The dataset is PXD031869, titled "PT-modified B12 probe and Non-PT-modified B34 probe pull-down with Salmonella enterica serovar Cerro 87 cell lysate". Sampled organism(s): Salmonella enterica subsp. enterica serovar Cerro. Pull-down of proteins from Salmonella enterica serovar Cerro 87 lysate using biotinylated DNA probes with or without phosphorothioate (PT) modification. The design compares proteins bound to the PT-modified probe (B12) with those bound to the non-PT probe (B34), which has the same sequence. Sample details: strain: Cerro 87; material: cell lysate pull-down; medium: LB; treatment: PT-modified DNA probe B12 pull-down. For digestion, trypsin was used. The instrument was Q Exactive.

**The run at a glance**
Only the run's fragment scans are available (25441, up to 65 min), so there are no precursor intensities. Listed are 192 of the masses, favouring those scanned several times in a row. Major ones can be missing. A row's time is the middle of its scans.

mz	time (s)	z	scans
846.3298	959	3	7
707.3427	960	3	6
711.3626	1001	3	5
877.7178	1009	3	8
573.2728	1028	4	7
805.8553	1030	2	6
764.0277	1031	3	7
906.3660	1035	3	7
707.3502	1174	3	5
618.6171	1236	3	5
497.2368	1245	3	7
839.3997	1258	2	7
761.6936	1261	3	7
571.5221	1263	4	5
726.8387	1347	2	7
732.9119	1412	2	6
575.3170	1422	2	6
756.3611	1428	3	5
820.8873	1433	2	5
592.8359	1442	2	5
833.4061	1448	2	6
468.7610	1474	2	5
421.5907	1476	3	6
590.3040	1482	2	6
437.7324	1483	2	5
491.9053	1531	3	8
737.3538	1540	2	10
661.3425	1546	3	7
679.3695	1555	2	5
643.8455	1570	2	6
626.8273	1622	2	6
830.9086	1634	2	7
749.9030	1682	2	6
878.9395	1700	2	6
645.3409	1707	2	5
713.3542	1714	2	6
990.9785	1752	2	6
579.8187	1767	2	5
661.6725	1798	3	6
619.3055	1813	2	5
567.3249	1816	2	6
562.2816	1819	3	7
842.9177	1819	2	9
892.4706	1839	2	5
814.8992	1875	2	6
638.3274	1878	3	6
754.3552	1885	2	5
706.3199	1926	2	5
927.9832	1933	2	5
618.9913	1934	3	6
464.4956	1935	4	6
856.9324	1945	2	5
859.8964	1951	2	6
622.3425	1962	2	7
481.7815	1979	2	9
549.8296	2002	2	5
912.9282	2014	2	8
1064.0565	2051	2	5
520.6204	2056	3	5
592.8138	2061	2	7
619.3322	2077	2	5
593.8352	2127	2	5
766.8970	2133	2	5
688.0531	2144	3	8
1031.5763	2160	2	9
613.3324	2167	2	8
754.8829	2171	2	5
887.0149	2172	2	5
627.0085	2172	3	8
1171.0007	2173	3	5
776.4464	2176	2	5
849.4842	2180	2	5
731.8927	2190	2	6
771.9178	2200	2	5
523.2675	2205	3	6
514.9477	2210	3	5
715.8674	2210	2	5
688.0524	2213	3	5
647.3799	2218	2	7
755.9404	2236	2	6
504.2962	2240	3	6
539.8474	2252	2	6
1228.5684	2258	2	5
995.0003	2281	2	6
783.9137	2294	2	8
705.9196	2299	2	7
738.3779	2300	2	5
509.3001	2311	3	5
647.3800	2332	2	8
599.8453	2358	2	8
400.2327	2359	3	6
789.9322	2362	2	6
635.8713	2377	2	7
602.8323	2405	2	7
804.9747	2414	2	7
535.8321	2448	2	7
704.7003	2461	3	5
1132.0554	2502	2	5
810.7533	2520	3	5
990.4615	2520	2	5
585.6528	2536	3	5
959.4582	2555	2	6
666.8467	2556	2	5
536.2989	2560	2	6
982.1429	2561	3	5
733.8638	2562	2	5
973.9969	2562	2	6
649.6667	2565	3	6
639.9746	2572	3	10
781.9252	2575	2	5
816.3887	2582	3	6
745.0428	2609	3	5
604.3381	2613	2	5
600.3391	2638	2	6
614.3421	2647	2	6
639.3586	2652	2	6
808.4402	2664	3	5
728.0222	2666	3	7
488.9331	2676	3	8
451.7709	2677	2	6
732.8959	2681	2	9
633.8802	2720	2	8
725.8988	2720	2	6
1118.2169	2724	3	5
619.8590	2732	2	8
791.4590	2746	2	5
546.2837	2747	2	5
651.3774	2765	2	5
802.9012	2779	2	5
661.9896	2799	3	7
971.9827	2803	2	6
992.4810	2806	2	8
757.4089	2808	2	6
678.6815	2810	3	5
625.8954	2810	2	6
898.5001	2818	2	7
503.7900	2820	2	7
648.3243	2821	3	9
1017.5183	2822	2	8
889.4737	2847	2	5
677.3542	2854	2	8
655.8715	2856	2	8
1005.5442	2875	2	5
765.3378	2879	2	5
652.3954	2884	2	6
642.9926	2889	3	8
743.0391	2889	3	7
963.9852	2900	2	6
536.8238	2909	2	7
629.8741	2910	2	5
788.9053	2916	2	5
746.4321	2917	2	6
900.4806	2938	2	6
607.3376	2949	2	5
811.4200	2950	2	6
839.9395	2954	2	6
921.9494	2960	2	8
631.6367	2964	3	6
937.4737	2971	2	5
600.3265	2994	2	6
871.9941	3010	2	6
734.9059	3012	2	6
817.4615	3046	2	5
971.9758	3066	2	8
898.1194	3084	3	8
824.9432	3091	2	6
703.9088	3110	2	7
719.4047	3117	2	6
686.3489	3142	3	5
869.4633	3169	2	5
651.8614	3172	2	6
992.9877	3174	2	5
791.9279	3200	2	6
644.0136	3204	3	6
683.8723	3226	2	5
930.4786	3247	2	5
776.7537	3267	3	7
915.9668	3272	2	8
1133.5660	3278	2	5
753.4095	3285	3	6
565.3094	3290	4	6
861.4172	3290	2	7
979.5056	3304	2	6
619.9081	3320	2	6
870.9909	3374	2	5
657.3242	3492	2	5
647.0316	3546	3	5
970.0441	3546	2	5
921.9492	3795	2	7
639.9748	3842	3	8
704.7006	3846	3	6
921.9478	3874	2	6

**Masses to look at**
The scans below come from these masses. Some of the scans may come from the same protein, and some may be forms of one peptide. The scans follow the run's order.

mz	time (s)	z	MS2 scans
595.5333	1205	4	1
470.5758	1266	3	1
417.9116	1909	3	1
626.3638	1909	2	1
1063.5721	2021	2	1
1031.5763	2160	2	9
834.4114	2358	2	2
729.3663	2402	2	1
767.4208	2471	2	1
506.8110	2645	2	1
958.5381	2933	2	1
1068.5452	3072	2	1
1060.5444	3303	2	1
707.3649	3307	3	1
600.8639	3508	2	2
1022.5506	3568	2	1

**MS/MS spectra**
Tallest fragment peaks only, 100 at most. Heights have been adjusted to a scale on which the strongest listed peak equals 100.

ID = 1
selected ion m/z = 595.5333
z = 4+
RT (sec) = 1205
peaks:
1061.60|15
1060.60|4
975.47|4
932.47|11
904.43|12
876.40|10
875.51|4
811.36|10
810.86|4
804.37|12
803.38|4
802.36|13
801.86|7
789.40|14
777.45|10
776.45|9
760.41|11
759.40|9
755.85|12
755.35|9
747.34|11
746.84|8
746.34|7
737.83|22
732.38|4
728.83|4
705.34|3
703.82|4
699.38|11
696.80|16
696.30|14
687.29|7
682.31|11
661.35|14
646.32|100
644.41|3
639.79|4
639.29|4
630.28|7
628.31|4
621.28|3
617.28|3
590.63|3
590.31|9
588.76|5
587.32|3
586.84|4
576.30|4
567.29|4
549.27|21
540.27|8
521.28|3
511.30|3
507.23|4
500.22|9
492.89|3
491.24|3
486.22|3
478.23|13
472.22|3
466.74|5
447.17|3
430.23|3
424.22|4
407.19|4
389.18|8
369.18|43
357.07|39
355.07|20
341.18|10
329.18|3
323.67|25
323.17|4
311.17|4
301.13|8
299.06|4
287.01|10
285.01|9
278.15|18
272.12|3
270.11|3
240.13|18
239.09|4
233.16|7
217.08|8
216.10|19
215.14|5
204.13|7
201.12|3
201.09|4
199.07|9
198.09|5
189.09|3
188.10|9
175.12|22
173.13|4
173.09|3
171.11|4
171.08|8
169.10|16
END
What it could be:
1. NTLTHN[Deamidated]GHHYTNTQLPAAEMK (tentative)
2. NTLTHN[Deamidated]GHHYTNTQIPAAEMK (tentative)
Leucine and isoleucine cannot be told apart here.
Matched peaks (top candidate):
y2: 278.15
y3: 407.19
y4: 478.23
y5: 549.27
y6: 646.32
y6²⁺: 323.67
y7: 759.40
y17²⁺: 975.47
b2: 216.10
b3: 329.18
b4: 430.23
b5: 567.29
b6: 682.31
b8: 876.40
b9²⁺: 507.23
b10²⁺: 588.76
b11²⁺: 639.29
b12²⁺: 696.30
b13²⁺: 746.84
b14²⁺: 810.86
y3-H2O: 389.18
y6-H2O: 628.31
b2-H2O: 198.09
b2-NH3: 199.07
b3-H2O: 311.17
b11-H2O²⁺: 630.28
b12-H2O²⁺: 687.29
b13-H2O²⁺: 737.83
b14-H2O²⁺: 801.86
b14-NH3²⁺: 802.36
a2: 188.10
int PA: 169.10
int AE-CO: 173.09
int AE: 201.09
int TL: 215.14
int PAA: 240.13
int AAE: 272.12
int HY: 301.13
int PAAE: 369.18
int HN[Deamidated]GH: 447.17
int PAAEM: 500.22
b11²⁺ M+1: 639.79
b12²⁺ M+1: 696.80

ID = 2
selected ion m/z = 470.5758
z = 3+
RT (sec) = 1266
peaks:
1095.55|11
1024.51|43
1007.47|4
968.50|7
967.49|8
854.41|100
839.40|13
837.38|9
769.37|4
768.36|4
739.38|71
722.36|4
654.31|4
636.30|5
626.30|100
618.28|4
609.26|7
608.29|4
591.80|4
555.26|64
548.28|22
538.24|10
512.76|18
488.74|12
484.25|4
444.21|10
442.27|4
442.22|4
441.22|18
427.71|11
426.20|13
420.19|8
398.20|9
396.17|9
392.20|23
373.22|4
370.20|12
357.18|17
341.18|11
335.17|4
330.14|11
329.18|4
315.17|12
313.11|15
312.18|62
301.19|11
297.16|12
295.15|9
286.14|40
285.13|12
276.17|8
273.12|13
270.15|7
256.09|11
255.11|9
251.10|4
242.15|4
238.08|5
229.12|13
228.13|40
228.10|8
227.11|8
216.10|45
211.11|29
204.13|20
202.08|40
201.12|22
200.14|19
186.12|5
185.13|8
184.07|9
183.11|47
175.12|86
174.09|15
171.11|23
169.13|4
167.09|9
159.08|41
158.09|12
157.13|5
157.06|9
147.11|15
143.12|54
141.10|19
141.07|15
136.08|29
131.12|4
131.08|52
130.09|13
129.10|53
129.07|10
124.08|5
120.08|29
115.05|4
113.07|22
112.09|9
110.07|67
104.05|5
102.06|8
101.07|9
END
What it could be:
1. INSAGLDLANEHR (firm)
Matched peaks:
y1: 175.12
y2: 312.18
y3: 441.22
y4: 555.26
y5: 626.30
y6: 739.38
y6²⁺: 370.20
y7: 854.41
y7²⁺: 427.71
y8: 967.49
y8²⁺: 484.25
y9: 1024.51
y9²⁺: 512.76
y10: 1095.55
y10²⁺: 548.28
y11²⁺: 591.80
b2: 228.13
b3: 315.17
y1-NH3: 158.09
y2-NH3: 295.15
y4-NH3: 538.24
y5-H2O: 608.29
y6-NH3: 722.36
y7-NH3: 837.38
b2-NH3: 211.11
b3-H2O: 297.16
b5-NH3: 426.20
b7-NH3: 654.31
a2: 200.14
int AG-CO: 101.07
int AG: 129.07
int SA-CO: 131.08
int SA-H2O: 141.07
int GL-CO: 143.12
int LA-CO: 157.13
int SA: 159.08
int GL: 171.11
int NS-CO: 174.09
int NS-H2O: 184.07
int LA: 185.13
int LD-CO: 201.12
int NS: 202.08
int SAG: 216.10
int LD: 229.12
int AGL: 242.15
int NSA-H2O: 255.11
int NSA: 273.12
int GLD: 286.14
int NSAG: 330.14
int AGLD: 357.18
imm E: 102.06
imm H: 110.07
imm R-NH3: 112.09

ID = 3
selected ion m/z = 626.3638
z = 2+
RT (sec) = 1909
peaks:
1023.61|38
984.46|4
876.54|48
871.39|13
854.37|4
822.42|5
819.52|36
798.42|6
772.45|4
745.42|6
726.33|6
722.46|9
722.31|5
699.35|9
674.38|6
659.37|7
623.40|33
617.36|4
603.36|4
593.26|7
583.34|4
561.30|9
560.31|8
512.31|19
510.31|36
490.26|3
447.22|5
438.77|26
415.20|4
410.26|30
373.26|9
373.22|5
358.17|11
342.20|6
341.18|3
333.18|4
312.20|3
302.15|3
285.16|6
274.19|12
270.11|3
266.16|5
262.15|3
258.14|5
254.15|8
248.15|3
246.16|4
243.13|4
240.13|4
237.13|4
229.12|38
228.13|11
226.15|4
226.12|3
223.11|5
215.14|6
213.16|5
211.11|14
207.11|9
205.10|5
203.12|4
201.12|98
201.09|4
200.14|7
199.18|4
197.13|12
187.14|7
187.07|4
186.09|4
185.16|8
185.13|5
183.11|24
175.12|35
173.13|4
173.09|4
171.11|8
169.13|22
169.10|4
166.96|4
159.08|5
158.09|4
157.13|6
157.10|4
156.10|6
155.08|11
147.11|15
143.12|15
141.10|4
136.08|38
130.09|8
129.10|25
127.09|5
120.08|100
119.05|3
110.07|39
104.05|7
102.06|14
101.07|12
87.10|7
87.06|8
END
What it could be:
1. EVFGPVLHVVR (firm)
Matched peaks:
y1: 175.12
y2: 274.19
y4: 510.31
y5: 623.40
y5²⁺: 312.20
y6: 722.46
y7: 819.52
y7²⁺: 410.26
y8: 876.54
y8²⁺: 438.77
y9: 1023.61
y9²⁺: 512.31
b2: 229.12
y1-NH3: 158.09
b2-H2O: 211.11
b3-H2O: 358.17
b4-H2O: 415.20
a1: 102.06
a2: 201.12
precursor-H2O²⁺: 617.36
int GP-CO: 127.09
int GP: 155.08
int PV-CO: 169.13
int VL-CO: 185.16
int PV: 197.13
int FG: 205.10
int VL: 213.16
int HV: 237.13
int GPV: 254.15
int FGP: 302.15
imm H: 110.07
imm F: 120.08

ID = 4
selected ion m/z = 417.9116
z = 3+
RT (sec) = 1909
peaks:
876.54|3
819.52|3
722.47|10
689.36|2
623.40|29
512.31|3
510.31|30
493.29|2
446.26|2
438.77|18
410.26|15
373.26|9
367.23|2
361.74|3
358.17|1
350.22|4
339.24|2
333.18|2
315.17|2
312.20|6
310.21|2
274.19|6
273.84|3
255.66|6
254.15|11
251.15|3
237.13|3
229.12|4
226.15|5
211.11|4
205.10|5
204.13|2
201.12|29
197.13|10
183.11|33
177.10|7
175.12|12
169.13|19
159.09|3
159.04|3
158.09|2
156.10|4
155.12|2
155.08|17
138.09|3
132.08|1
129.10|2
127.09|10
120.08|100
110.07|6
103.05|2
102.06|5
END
Same neutral mass as scan 3, in a different charge state and at about the same time. Shared peaks include scan 3's y4, y5, y5²⁺, y6, y7, y7²⁺, y8 and y8²⁺.
What it could be:
1. EVFGPVLHVVR (firm)
Matched peaks:
y1: 175.12
y2: 274.19
y3: 373.26
y4: 510.31
y4²⁺: 255.66
y5: 623.40
y5²⁺: 312.20
y6: 722.47
y6²⁺: 361.74
y7: 819.52
y7²⁺: 410.26
y8: 876.54
y8²⁺: 438.77
b2: 229.12
y1-NH3: 158.09
y4-NH3: 493.29
b2-H2O: 211.11
b3-H2O: 358.17
a1: 102.06
a2: 201.12
int GP-CO: 127.09
int GP: 155.08
int PV-CO: 169.13
int FG-CO: 177.10
int PV: 197.13
int FG: 205.10
int HV: 237.13
int LH: 251.15
int GPV: 254.15
int PVL: 310.21
int VLH: 350.22
int GPVL: 367.23
imm H: 110.07
imm F: 120.08

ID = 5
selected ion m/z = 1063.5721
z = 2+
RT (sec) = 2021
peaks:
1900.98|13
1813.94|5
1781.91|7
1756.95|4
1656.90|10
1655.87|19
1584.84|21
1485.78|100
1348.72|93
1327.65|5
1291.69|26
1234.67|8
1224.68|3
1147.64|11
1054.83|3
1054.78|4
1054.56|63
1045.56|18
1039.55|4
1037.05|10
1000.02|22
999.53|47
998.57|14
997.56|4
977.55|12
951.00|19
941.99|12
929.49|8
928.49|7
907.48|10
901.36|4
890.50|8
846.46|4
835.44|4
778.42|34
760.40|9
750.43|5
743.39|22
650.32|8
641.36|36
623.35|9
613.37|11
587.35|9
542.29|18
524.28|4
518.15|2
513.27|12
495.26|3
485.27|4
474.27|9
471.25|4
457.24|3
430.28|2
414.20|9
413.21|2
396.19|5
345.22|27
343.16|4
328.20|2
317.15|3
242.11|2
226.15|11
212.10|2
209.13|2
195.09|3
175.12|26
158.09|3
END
What it could be: unidentified

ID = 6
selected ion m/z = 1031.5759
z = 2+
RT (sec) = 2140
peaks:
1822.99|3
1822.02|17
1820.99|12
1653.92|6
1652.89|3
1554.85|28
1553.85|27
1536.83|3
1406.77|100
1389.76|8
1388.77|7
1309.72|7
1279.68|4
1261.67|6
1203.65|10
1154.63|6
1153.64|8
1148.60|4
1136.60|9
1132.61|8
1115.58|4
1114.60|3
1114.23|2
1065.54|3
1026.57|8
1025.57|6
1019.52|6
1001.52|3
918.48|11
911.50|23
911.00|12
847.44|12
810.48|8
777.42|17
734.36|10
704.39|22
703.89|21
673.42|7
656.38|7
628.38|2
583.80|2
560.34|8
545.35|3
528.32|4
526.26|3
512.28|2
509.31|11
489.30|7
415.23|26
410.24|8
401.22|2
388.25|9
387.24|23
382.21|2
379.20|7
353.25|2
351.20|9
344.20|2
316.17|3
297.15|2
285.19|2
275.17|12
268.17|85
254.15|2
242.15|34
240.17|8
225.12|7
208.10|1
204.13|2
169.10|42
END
What it could be: no confident match

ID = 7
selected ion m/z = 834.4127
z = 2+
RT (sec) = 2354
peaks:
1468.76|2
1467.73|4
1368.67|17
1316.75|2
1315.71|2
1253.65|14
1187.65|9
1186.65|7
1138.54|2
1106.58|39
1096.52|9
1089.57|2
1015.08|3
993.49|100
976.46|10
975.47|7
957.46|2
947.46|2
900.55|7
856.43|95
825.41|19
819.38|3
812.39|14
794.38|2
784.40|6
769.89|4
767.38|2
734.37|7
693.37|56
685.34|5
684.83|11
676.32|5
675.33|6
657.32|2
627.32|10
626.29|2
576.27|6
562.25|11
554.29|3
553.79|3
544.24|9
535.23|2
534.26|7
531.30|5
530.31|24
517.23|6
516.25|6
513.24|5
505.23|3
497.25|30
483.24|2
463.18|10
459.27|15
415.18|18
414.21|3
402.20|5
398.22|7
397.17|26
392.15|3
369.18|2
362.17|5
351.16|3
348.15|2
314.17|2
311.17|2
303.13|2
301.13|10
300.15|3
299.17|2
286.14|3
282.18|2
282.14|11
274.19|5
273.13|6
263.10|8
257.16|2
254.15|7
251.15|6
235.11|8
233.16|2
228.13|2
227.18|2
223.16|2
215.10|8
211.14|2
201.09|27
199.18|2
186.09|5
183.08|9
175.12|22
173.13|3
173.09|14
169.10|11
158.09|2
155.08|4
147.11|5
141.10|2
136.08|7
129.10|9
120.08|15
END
What it could be:
1. EAVDFLHYYAGQVR (firm)
Matched peaks:
y1: 175.12
y2: 274.19
y4: 459.27
y5: 530.31
y6: 693.37
y7: 856.43
y8: 993.49
y8²⁺: 497.25
y9: 1106.58
y9²⁺: 553.79
y10: 1253.65
y10²⁺: 627.32
y11: 1368.67
y11²⁺: 684.83
y12: 1467.73
y12²⁺: 734.37
y13²⁺: 769.89
b2: 201.09
b3: 300.15
b4: 415.18
b5: 562.25
b6: 675.33
b7: 812.39
b8: 975.47
y1-NH3: 158.09
y2-NH3: 257.16
y8-NH3: 976.46
y11-NH3²⁺: 676.32
b2-H2O: 183.08
b3-H2O: 282.14
b4-H2O: 397.17
b5-H2O: 544.24
b6-H2O: 657.32
b7-H2O: 794.38
b8-H2O: 957.46
a2: 173.09
a5: 534.26
a7: 784.40
precursor-H2O²⁺: 825.41
int GQ: 186.09
int VD: 215.10
int LH-CO: 223.16
int QV: 228.13
int YA: 235.11
int LH: 251.15
int DF: 263.10
int HY-CO: 273.13
int AVD: 286.14
int HY: 301.13
int VDF: 362.17
int FLH: 398.22
int LHY: 414.21
int DFLH: 513.24
int HYYA: 535.23
imm F: 120.08
imm Y: 136.08
y9²⁺ M+1: 554.29

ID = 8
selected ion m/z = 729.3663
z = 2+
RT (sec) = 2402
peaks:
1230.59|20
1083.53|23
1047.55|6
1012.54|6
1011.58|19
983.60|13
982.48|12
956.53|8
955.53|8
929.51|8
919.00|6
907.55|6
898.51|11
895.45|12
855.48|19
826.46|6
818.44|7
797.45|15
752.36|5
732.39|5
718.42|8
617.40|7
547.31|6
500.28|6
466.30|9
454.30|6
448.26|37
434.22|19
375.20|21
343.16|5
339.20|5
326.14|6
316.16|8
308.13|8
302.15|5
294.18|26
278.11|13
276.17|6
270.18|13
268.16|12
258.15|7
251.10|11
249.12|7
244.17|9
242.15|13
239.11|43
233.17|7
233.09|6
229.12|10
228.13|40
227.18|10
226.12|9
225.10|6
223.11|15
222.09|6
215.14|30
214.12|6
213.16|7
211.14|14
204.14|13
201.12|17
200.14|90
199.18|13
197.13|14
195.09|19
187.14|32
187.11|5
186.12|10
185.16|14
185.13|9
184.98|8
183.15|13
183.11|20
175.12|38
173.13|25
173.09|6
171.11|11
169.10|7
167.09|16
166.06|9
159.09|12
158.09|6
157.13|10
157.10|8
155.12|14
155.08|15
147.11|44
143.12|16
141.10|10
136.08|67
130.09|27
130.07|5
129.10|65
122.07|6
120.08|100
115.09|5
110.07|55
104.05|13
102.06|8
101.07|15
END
What it could be: unknown

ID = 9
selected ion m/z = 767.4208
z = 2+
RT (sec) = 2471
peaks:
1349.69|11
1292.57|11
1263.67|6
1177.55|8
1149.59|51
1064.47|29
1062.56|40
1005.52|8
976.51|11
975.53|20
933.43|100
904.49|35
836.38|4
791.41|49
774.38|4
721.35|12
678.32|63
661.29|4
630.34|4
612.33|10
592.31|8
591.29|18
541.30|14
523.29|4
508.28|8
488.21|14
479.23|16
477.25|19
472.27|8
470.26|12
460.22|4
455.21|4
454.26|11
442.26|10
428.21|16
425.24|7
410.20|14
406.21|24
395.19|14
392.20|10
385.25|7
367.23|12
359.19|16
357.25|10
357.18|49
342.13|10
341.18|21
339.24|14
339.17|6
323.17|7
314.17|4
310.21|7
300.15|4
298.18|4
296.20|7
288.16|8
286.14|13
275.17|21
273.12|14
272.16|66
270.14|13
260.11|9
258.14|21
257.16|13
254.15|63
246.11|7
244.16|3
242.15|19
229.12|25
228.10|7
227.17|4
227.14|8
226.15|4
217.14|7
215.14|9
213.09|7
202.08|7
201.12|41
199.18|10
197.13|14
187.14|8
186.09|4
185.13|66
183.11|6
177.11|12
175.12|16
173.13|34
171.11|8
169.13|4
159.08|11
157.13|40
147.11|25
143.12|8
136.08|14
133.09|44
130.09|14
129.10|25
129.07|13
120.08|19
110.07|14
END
What it could be:
1. LASLSSALLSNAMQK (firm)
Matched peaks:
y1: 147.11
y2: 275.17
y3: 406.21
y4: 477.25
y5: 591.29
y6: 678.32
y7: 791.41
y8: 904.49
y9: 975.53
y10: 1062.56
y11: 1149.59
b2: 185.13
b3: 272.16
b4: 385.25
b5: 472.27
b7: 630.34
y1-H2O: 129.10
y1-NH3: 130.09
y2-H2O: 257.16
y2-NH3: 258.14
y4-NH3: 460.22
y6-NH3: 661.29
y7-NH3: 774.38
b3-H2O: 254.15
b4-H2O: 367.23
b5-H2O: 454.26
b6-H2O: 541.30
b7-H2O: 612.33
a2: 157.13
a3: 244.16
a4: 357.25
int AS: 159.08
int SL-CO: 173.13
int SL-H2O: 183.11
int NA: 186.09
int LL-CO: 199.18
int SL: 201.12
int SN: 202.08
int LL: 227.17
int SSA-H2O: 228.10
int SSA: 246.11
int MQ: 260.11
int SLS-H2O: 270.14
int SNA: 273.12
int SLS: 288.16
int ASLS: 359.19

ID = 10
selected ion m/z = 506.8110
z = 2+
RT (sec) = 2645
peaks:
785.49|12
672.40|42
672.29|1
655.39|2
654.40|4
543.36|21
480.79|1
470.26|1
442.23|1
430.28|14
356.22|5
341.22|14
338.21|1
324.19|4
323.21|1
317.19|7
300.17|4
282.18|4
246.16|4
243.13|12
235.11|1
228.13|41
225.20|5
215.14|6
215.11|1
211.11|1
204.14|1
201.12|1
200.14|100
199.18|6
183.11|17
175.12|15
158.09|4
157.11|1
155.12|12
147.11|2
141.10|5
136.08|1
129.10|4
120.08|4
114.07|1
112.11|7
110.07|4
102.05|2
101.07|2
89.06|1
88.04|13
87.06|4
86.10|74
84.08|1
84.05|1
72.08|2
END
What it could be:
1. NLIELIAAR (firm)
Matched peaks:
y1: 175.12
y2: 246.16
y3: 317.19
y4: 430.28
y5: 543.36
y6: 672.40
y7: 785.49
b2: 228.13
b3: 341.22
b4: 470.26
y1-H2O: 157.11
y1-NH3: 158.09
y3-NH3: 300.17
y6-H2O: 654.40
b2-NH3: 211.11
b3-H2O: 323.21
b3-NH3: 324.19
a1: 87.06
a2: 200.14
int IE-CO: 215.14
int IE: 243.13
int LIE-H2O: 338.21
int LIE: 356.22
imm E-H2O: 84.05
imm L/I: 86.10
imm E: 102.05

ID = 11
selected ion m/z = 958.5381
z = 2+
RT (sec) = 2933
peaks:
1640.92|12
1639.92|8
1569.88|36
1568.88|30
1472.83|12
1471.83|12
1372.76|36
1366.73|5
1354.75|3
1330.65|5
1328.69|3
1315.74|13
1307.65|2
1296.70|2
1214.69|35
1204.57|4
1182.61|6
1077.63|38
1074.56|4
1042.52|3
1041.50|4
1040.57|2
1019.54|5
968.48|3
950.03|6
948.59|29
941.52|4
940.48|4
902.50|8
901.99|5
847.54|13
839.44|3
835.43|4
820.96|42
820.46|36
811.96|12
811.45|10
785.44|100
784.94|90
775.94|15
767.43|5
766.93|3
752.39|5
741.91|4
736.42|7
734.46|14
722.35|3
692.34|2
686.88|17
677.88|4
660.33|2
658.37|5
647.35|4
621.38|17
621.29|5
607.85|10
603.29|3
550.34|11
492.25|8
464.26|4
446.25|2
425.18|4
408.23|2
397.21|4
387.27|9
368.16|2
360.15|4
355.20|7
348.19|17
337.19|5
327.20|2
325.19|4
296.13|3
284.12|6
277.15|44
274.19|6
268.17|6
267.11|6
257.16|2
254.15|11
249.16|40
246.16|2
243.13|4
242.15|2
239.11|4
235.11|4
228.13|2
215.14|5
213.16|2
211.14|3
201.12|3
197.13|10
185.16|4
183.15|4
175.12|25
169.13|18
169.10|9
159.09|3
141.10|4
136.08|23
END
What it could be:
1. IYAPVGTHETLLAYLVR (firm)
Matched peaks:
y1: 175.12
y2: 274.19
y3: 387.27
y4: 550.34
y5: 621.38
y6: 734.46
y7: 847.54
y8: 948.59
y9: 1077.63
y10: 1214.69
y10²⁺: 607.85
y11: 1315.74
y11²⁺: 658.37
y12: 1372.76
y12²⁺: 686.88
y13: 1471.83
y13²⁺: 736.42
y14: 1568.88
y14²⁺: 784.94
y15: 1639.92
y15²⁺: 820.46
y16²⁺: 901.99
b2: 277.15
b3: 348.19
b8: 839.44
b9: 968.48
b11: 1182.61
b13: 1366.73
y2-NH3: 257.16
y12-H2O: 1354.75
y12-H2O²⁺: 677.88
y14-H2O²⁺: 775.94
y15-H2O²⁺: 811.45
a2: 249.16
a9: 940.48
precursor-NH3²⁺: 950.03
int AP-CO: 141.10
int AP: 169.10
int PV-CO: 169.13
int LV-CO: 185.16
int PV: 197.13
int LV: 213.16
int TL: 215.14
int YA: 235.11
int TH: 239.11
int PVG: 254.15
int HE: 267.11
int APV: 268.17
int GTH: 296.13
int APVG: 325.19
int PVGT: 355.20
int THE: 368.16
int GTHE: 425.18
int PVGTH: 492.25
imm Y: 136.08
y14²⁺ M+1: 785.44
y15-H2O²⁺ M+1: 811.96
y15²⁺ M+1: 820.96
y16²⁺ M+1: 902.50
y13 M+1: 1472.83
y14 M+1: 1569.88
y15 M+1: 1640.92

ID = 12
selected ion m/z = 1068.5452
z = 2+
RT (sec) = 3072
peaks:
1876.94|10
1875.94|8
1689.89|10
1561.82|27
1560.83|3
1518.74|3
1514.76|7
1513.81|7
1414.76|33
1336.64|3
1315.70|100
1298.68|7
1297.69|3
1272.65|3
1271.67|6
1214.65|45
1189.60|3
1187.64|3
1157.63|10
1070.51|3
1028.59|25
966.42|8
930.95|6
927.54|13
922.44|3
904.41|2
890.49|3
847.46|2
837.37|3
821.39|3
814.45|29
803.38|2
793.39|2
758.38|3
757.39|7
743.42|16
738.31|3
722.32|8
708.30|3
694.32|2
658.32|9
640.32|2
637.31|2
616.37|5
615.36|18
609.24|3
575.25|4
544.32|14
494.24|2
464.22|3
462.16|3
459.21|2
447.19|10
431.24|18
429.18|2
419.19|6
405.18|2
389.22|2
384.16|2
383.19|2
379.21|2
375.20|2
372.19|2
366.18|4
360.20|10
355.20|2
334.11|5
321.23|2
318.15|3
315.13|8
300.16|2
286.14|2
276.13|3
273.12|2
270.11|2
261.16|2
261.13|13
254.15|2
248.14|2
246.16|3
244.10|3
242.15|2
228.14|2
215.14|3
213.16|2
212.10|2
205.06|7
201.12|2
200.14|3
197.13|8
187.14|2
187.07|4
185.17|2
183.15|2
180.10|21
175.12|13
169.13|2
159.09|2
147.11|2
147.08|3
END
What it could be:
1. LM[Oxidation]GEQFVTGETIAQALANAR (firm)
Matched peaks:
y1: 175.12
y2: 246.16
y3: 360.20
y4: 431.24
y5: 544.32
y6: 615.36
y7: 743.42
y8: 814.45
y9: 927.54
y10: 1028.59
y11: 1157.63
y12: 1214.65
y13: 1315.70
y14: 1414.76
y15: 1561.82
y16: 1689.89
y18: 1875.94
b2: 261.13
b3: 318.15
b4: 447.19
b5: 575.25
b6: 722.32
b7: 821.39
b8: 922.44
y13-H2O: 1297.69
y13-NH3: 1298.68
b2-CH4SO: 197.13
b3-CH4SO: 254.15
b4-CH4SO: 383.19
b4-H2O: 429.18
b6-CH4SO: 658.32
b7-CH4SO: 757.39
b7-H2O: 803.38
a4: 419.19
a6: 694.32
a7: 793.39
int GE: 187.07
int TI-CO: 187.14
int VT: 201.12
int M[Oxidation]G: 205.06
int TI: 215.14
int QF-CO: 248.14
int QF: 276.13
int GEQ: 315.13
int M[Oxidation]GE: 334.11
int QFV: 375.20
int EQF: 405.18
int M[Oxidation]GEQ: 462.16
y18 M+1: 1876.94

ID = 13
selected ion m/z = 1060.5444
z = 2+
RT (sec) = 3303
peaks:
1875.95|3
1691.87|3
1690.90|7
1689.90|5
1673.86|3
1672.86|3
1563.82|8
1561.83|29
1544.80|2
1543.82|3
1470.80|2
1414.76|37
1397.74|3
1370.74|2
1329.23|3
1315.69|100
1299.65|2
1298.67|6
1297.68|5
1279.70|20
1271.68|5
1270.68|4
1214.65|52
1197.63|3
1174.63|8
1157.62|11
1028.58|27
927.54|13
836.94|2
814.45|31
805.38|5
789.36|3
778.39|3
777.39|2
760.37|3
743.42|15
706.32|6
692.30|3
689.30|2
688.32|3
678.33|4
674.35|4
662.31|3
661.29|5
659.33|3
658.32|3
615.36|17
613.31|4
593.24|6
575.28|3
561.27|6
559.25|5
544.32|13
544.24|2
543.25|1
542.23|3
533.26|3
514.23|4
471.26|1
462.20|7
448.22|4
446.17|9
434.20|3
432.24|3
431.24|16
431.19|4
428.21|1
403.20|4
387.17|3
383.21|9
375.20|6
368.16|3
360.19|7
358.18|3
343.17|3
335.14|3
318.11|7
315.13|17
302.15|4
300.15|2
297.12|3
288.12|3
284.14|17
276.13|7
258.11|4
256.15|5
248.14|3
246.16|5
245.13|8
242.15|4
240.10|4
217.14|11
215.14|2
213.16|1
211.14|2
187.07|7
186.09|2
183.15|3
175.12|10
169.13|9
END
Relative to scan 12, the neutral mass is about 16.00 Da lighter. The peaks in common include scan 12's y10, y11, y12, y13, y14, y15, y16 and y18. Shifted by that mass: scan 12's b2 to 245.13, b3 to 302.15, b4 to 431.19, b5 to 559.25, b6 to 706.32.
What it could be:
1. LMGEQFVTGETIAQALANAR (firm)
Matched peaks:
y1: 175.12
y2: 246.16
y3: 360.19
y4: 431.24
y5: 544.32
y6: 615.36
y7: 743.42
y8: 814.45
y9: 927.54
y10: 1028.58
y11: 1157.62
y12: 1214.65
y13: 1315.69
y14: 1414.76
y15: 1561.83
y16: 1689.90
y18: 1875.95
b2: 245.13
b3: 302.15
b4: 431.19
b5: 559.25
b6: 706.32
b7: 805.38
y3-NH3: 343.17
y13-H2O: 1297.68
y13-NH3: 1298.67
y14-NH3: 1397.74
y15-H2O: 1543.82
y15-NH3: 1544.80
b5-NH3: 542.23
b6-H2O: 688.32
b6-NH3: 689.30
a2: 217.14
a4: 403.20
a6: 678.33
a7: 777.39
int AN: 186.09
int GE: 187.07
int TI: 215.14
int EQ-H2O: 240.10
int QF-CO: 248.14
int EQ: 258.11
int QF: 276.13
int TGE: 288.12
int GEQ-H2O: 297.12
int GEQ: 315.13
int MGE: 318.11
int QFV: 375.20
int MGEQ: 446.17
int GEQF: 462.20
y16 M+1: 1690.90

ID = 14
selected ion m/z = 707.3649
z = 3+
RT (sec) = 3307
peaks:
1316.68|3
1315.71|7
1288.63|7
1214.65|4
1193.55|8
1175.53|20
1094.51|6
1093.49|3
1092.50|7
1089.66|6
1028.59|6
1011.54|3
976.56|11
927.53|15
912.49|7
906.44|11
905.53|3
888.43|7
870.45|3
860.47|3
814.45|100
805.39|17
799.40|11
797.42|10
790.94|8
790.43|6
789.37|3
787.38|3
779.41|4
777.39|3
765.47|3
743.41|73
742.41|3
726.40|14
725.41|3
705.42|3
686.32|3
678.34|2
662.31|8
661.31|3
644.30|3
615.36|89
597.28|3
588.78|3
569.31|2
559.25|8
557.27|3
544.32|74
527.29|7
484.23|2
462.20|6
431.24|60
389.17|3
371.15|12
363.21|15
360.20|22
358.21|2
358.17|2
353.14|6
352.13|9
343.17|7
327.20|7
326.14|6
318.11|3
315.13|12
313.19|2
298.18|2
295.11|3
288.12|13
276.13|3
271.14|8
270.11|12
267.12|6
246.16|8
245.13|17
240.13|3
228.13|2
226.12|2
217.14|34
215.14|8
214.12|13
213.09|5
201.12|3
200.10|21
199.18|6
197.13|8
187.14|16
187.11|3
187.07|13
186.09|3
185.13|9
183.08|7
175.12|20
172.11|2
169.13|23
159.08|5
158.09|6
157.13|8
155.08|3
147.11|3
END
Same neutral mass as scan 13, in a different charge state and at about the same time. Recurring here: that scan's y5, y6, y7, y8, y9, y10, y12 and y13.
What it could be:
1. LMGEQFVTGETIAQALANAR (firm)
Matched peaks:
y1: 175.12
y2: 246.16
y3: 360.20
y4: 431.24
y5: 544.32
y6: 615.36
y7: 743.41
y8: 814.45
y9: 927.53
y10: 1028.59
y12: 1214.65
y13: 1315.71
b2: 245.13
b5: 559.25
b7: 805.39
b8: 906.44
b10: 1092.50
b11: 1193.55
y1-NH3: 158.09
y3-NH3: 343.17
y5-NH3: 527.29
y8-NH3: 797.42
b7-H2O: 787.38
b8-H2O: 888.43
b11-H2O: 1175.53
b12-H2O: 1288.63
a2: 217.14
a7: 777.39
int IA-CO: 157.13
int TG: 159.08
int IA: 185.13
int AN: 186.09
int GE: 187.07
int TI-CO: 187.14
int TI-H2O: 197.13
int AQ: 200.10
int VT: 201.12
int TI: 215.14
int TGE-H2O: 270.11
int AQA: 271.14
int QF: 276.13
int TGE: 288.12
int IAQ: 313.19
int GEQ: 315.13
int MGE: 318.11
int TGET: 389.17
int GEQF: 462.20

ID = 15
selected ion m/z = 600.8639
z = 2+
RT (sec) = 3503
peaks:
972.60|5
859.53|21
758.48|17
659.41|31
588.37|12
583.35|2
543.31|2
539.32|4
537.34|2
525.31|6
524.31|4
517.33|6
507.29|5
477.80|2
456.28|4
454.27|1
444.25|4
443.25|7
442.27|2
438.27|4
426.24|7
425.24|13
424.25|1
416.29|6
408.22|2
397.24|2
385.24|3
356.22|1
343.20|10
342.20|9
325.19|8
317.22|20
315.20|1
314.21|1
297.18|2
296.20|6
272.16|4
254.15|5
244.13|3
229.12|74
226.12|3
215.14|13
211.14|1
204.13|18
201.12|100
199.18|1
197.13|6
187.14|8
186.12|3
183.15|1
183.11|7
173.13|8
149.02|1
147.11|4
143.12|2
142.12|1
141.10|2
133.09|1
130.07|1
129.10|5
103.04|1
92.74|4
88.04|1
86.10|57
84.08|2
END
What it could be:
1. DLLTVAATVLGK (firm)
Matched peaks:
y1: 147.11
y2: 204.13
y3: 317.22
y4: 416.29
y5: 517.33
y6: 588.37
y7: 659.41
y8: 758.48
y9: 859.53
y10: 972.60
b2: 229.12
b3: 342.20
b4: 443.25
y1-H2O: 129.10
y2-H2O: 186.12
y10-H2O²⁺: 477.80
b4-H2O: 425.24
b5-H2O: 524.31
a1: 88.04
a2: 201.12
a3: 314.21
int LT-CO: 187.14
int LT-H2O: 197.13
int LT: 215.14
int AAT-H2O: 226.12
int AAT: 244.13
int TVA-H2O: 254.15
int TVA: 272.16
int TVAA: 343.20
int LTVA: 385.24
imm K-NH3: 84.08
imm L/I: 86.10

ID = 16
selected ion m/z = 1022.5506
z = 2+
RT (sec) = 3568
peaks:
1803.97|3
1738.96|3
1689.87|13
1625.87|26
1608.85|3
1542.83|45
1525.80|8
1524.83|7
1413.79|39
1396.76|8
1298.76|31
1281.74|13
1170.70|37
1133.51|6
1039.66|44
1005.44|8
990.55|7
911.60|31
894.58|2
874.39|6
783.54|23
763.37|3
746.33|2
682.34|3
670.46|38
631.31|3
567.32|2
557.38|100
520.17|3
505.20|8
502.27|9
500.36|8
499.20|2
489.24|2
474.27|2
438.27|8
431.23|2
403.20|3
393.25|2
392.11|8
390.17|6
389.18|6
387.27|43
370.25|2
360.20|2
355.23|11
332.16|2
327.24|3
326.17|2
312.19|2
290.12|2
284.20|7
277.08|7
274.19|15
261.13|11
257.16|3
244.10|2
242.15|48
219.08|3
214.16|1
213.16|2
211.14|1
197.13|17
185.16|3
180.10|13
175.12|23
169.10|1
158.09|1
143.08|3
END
What it could be:
1. AAVLM[Oxidation]EDQMQQLIGLLVR (firm)
Matched peaks:
y1: 175.12
y2: 274.19
y3: 387.27
y4: 500.36
y5: 557.38
y6: 670.46
y7: 783.54
y8: 911.60
y9: 1039.66
y10: 1170.70
y11: 1298.76
y12: 1413.79
y13: 1542.83
y14: 1689.87
b2: 143.08
b3: 242.15
b4: 355.23
b5: 502.27
b6: 631.31
b7: 746.33
b8: 874.39
b9: 1005.44
y1-NH3: 158.09
y2-NH3: 257.16
y3-NH3: 370.25
y8-NH3: 894.58
y11-NH3: 1281.74
y12-NH3: 1396.76
y13-H2O: 1524.83
y13-NH3: 1525.80
y14-CH4SO: 1625.87
y15-CH4SO: 1738.96
b5-CH4SO: 438.27
b6-CH4SO: 567.32
b7-CH4SO: 682.34
a3: 214.16
a4: 327.24
a5: 474.27
precursor-CH4SO²⁺: 990.55
int VL-CO: 185.16
int VL: 213.16
int LM[Oxidation]: 261.13
int M[Oxidation]E: 277.08
int AVL: 284.20
int VLM[Oxidation]: 360.20
int LM[Oxidation]E: 390.17
int M[Oxidation]ED: 392.11
int AVLM[Oxidation]: 431.23
int VLM[Oxidation]E: 489.24
int LM[Oxidation]ED: 505.20
int M[Oxidation]EDQ: 520.17

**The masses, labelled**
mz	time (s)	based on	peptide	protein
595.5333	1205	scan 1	NTLTHN[Deamidated]GHHYTNTQLPAAEMK (I or L uncertain)	sopB
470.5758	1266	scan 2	INSAGLDLANEHR	putA
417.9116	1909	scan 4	EVFGPVLHVVR	putA
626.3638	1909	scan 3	EVFGPVLHVVR	putA
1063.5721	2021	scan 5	unassigned	-
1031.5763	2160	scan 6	unassigned	-
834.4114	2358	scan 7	EAVDFLHYYAGQVR	putA
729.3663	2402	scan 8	unassigned	-
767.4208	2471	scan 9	LASLSSALLSNAMQK	putA
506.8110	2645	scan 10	NLIELIAAR	sopB
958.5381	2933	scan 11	IYAPVGTHETLLAYLVR	putA
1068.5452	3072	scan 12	LM[Oxidation]GEQFVTGETIAQALANAR	putA
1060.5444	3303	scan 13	LMGEQFVTGETIAQALANAR	putA
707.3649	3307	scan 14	LMGEQFVTGETIAQALANAR	putA
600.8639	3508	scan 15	DLLTVAATVLGK	sopB
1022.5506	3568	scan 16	AAVLM[Oxidation]EDQMQQLIGLLVR	putA

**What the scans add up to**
- Scans 1, 10 and 15: 3 peptides of Inositol phosphate phosphatase SopB (sopB, O30916). These scans cover residues 82-93, 130-138 and 176-196 of its 561 residues.
- Scans 2, 3, 4, 7, 9, 11, 12, 13, 14 and 16: 7 peptides of Bifunctional protein PutA (putA, P10503). These scans cover residues 254-273, 539-555, 617-644, 713-730, 745-758 and 1018-1028 of its 1320 residues.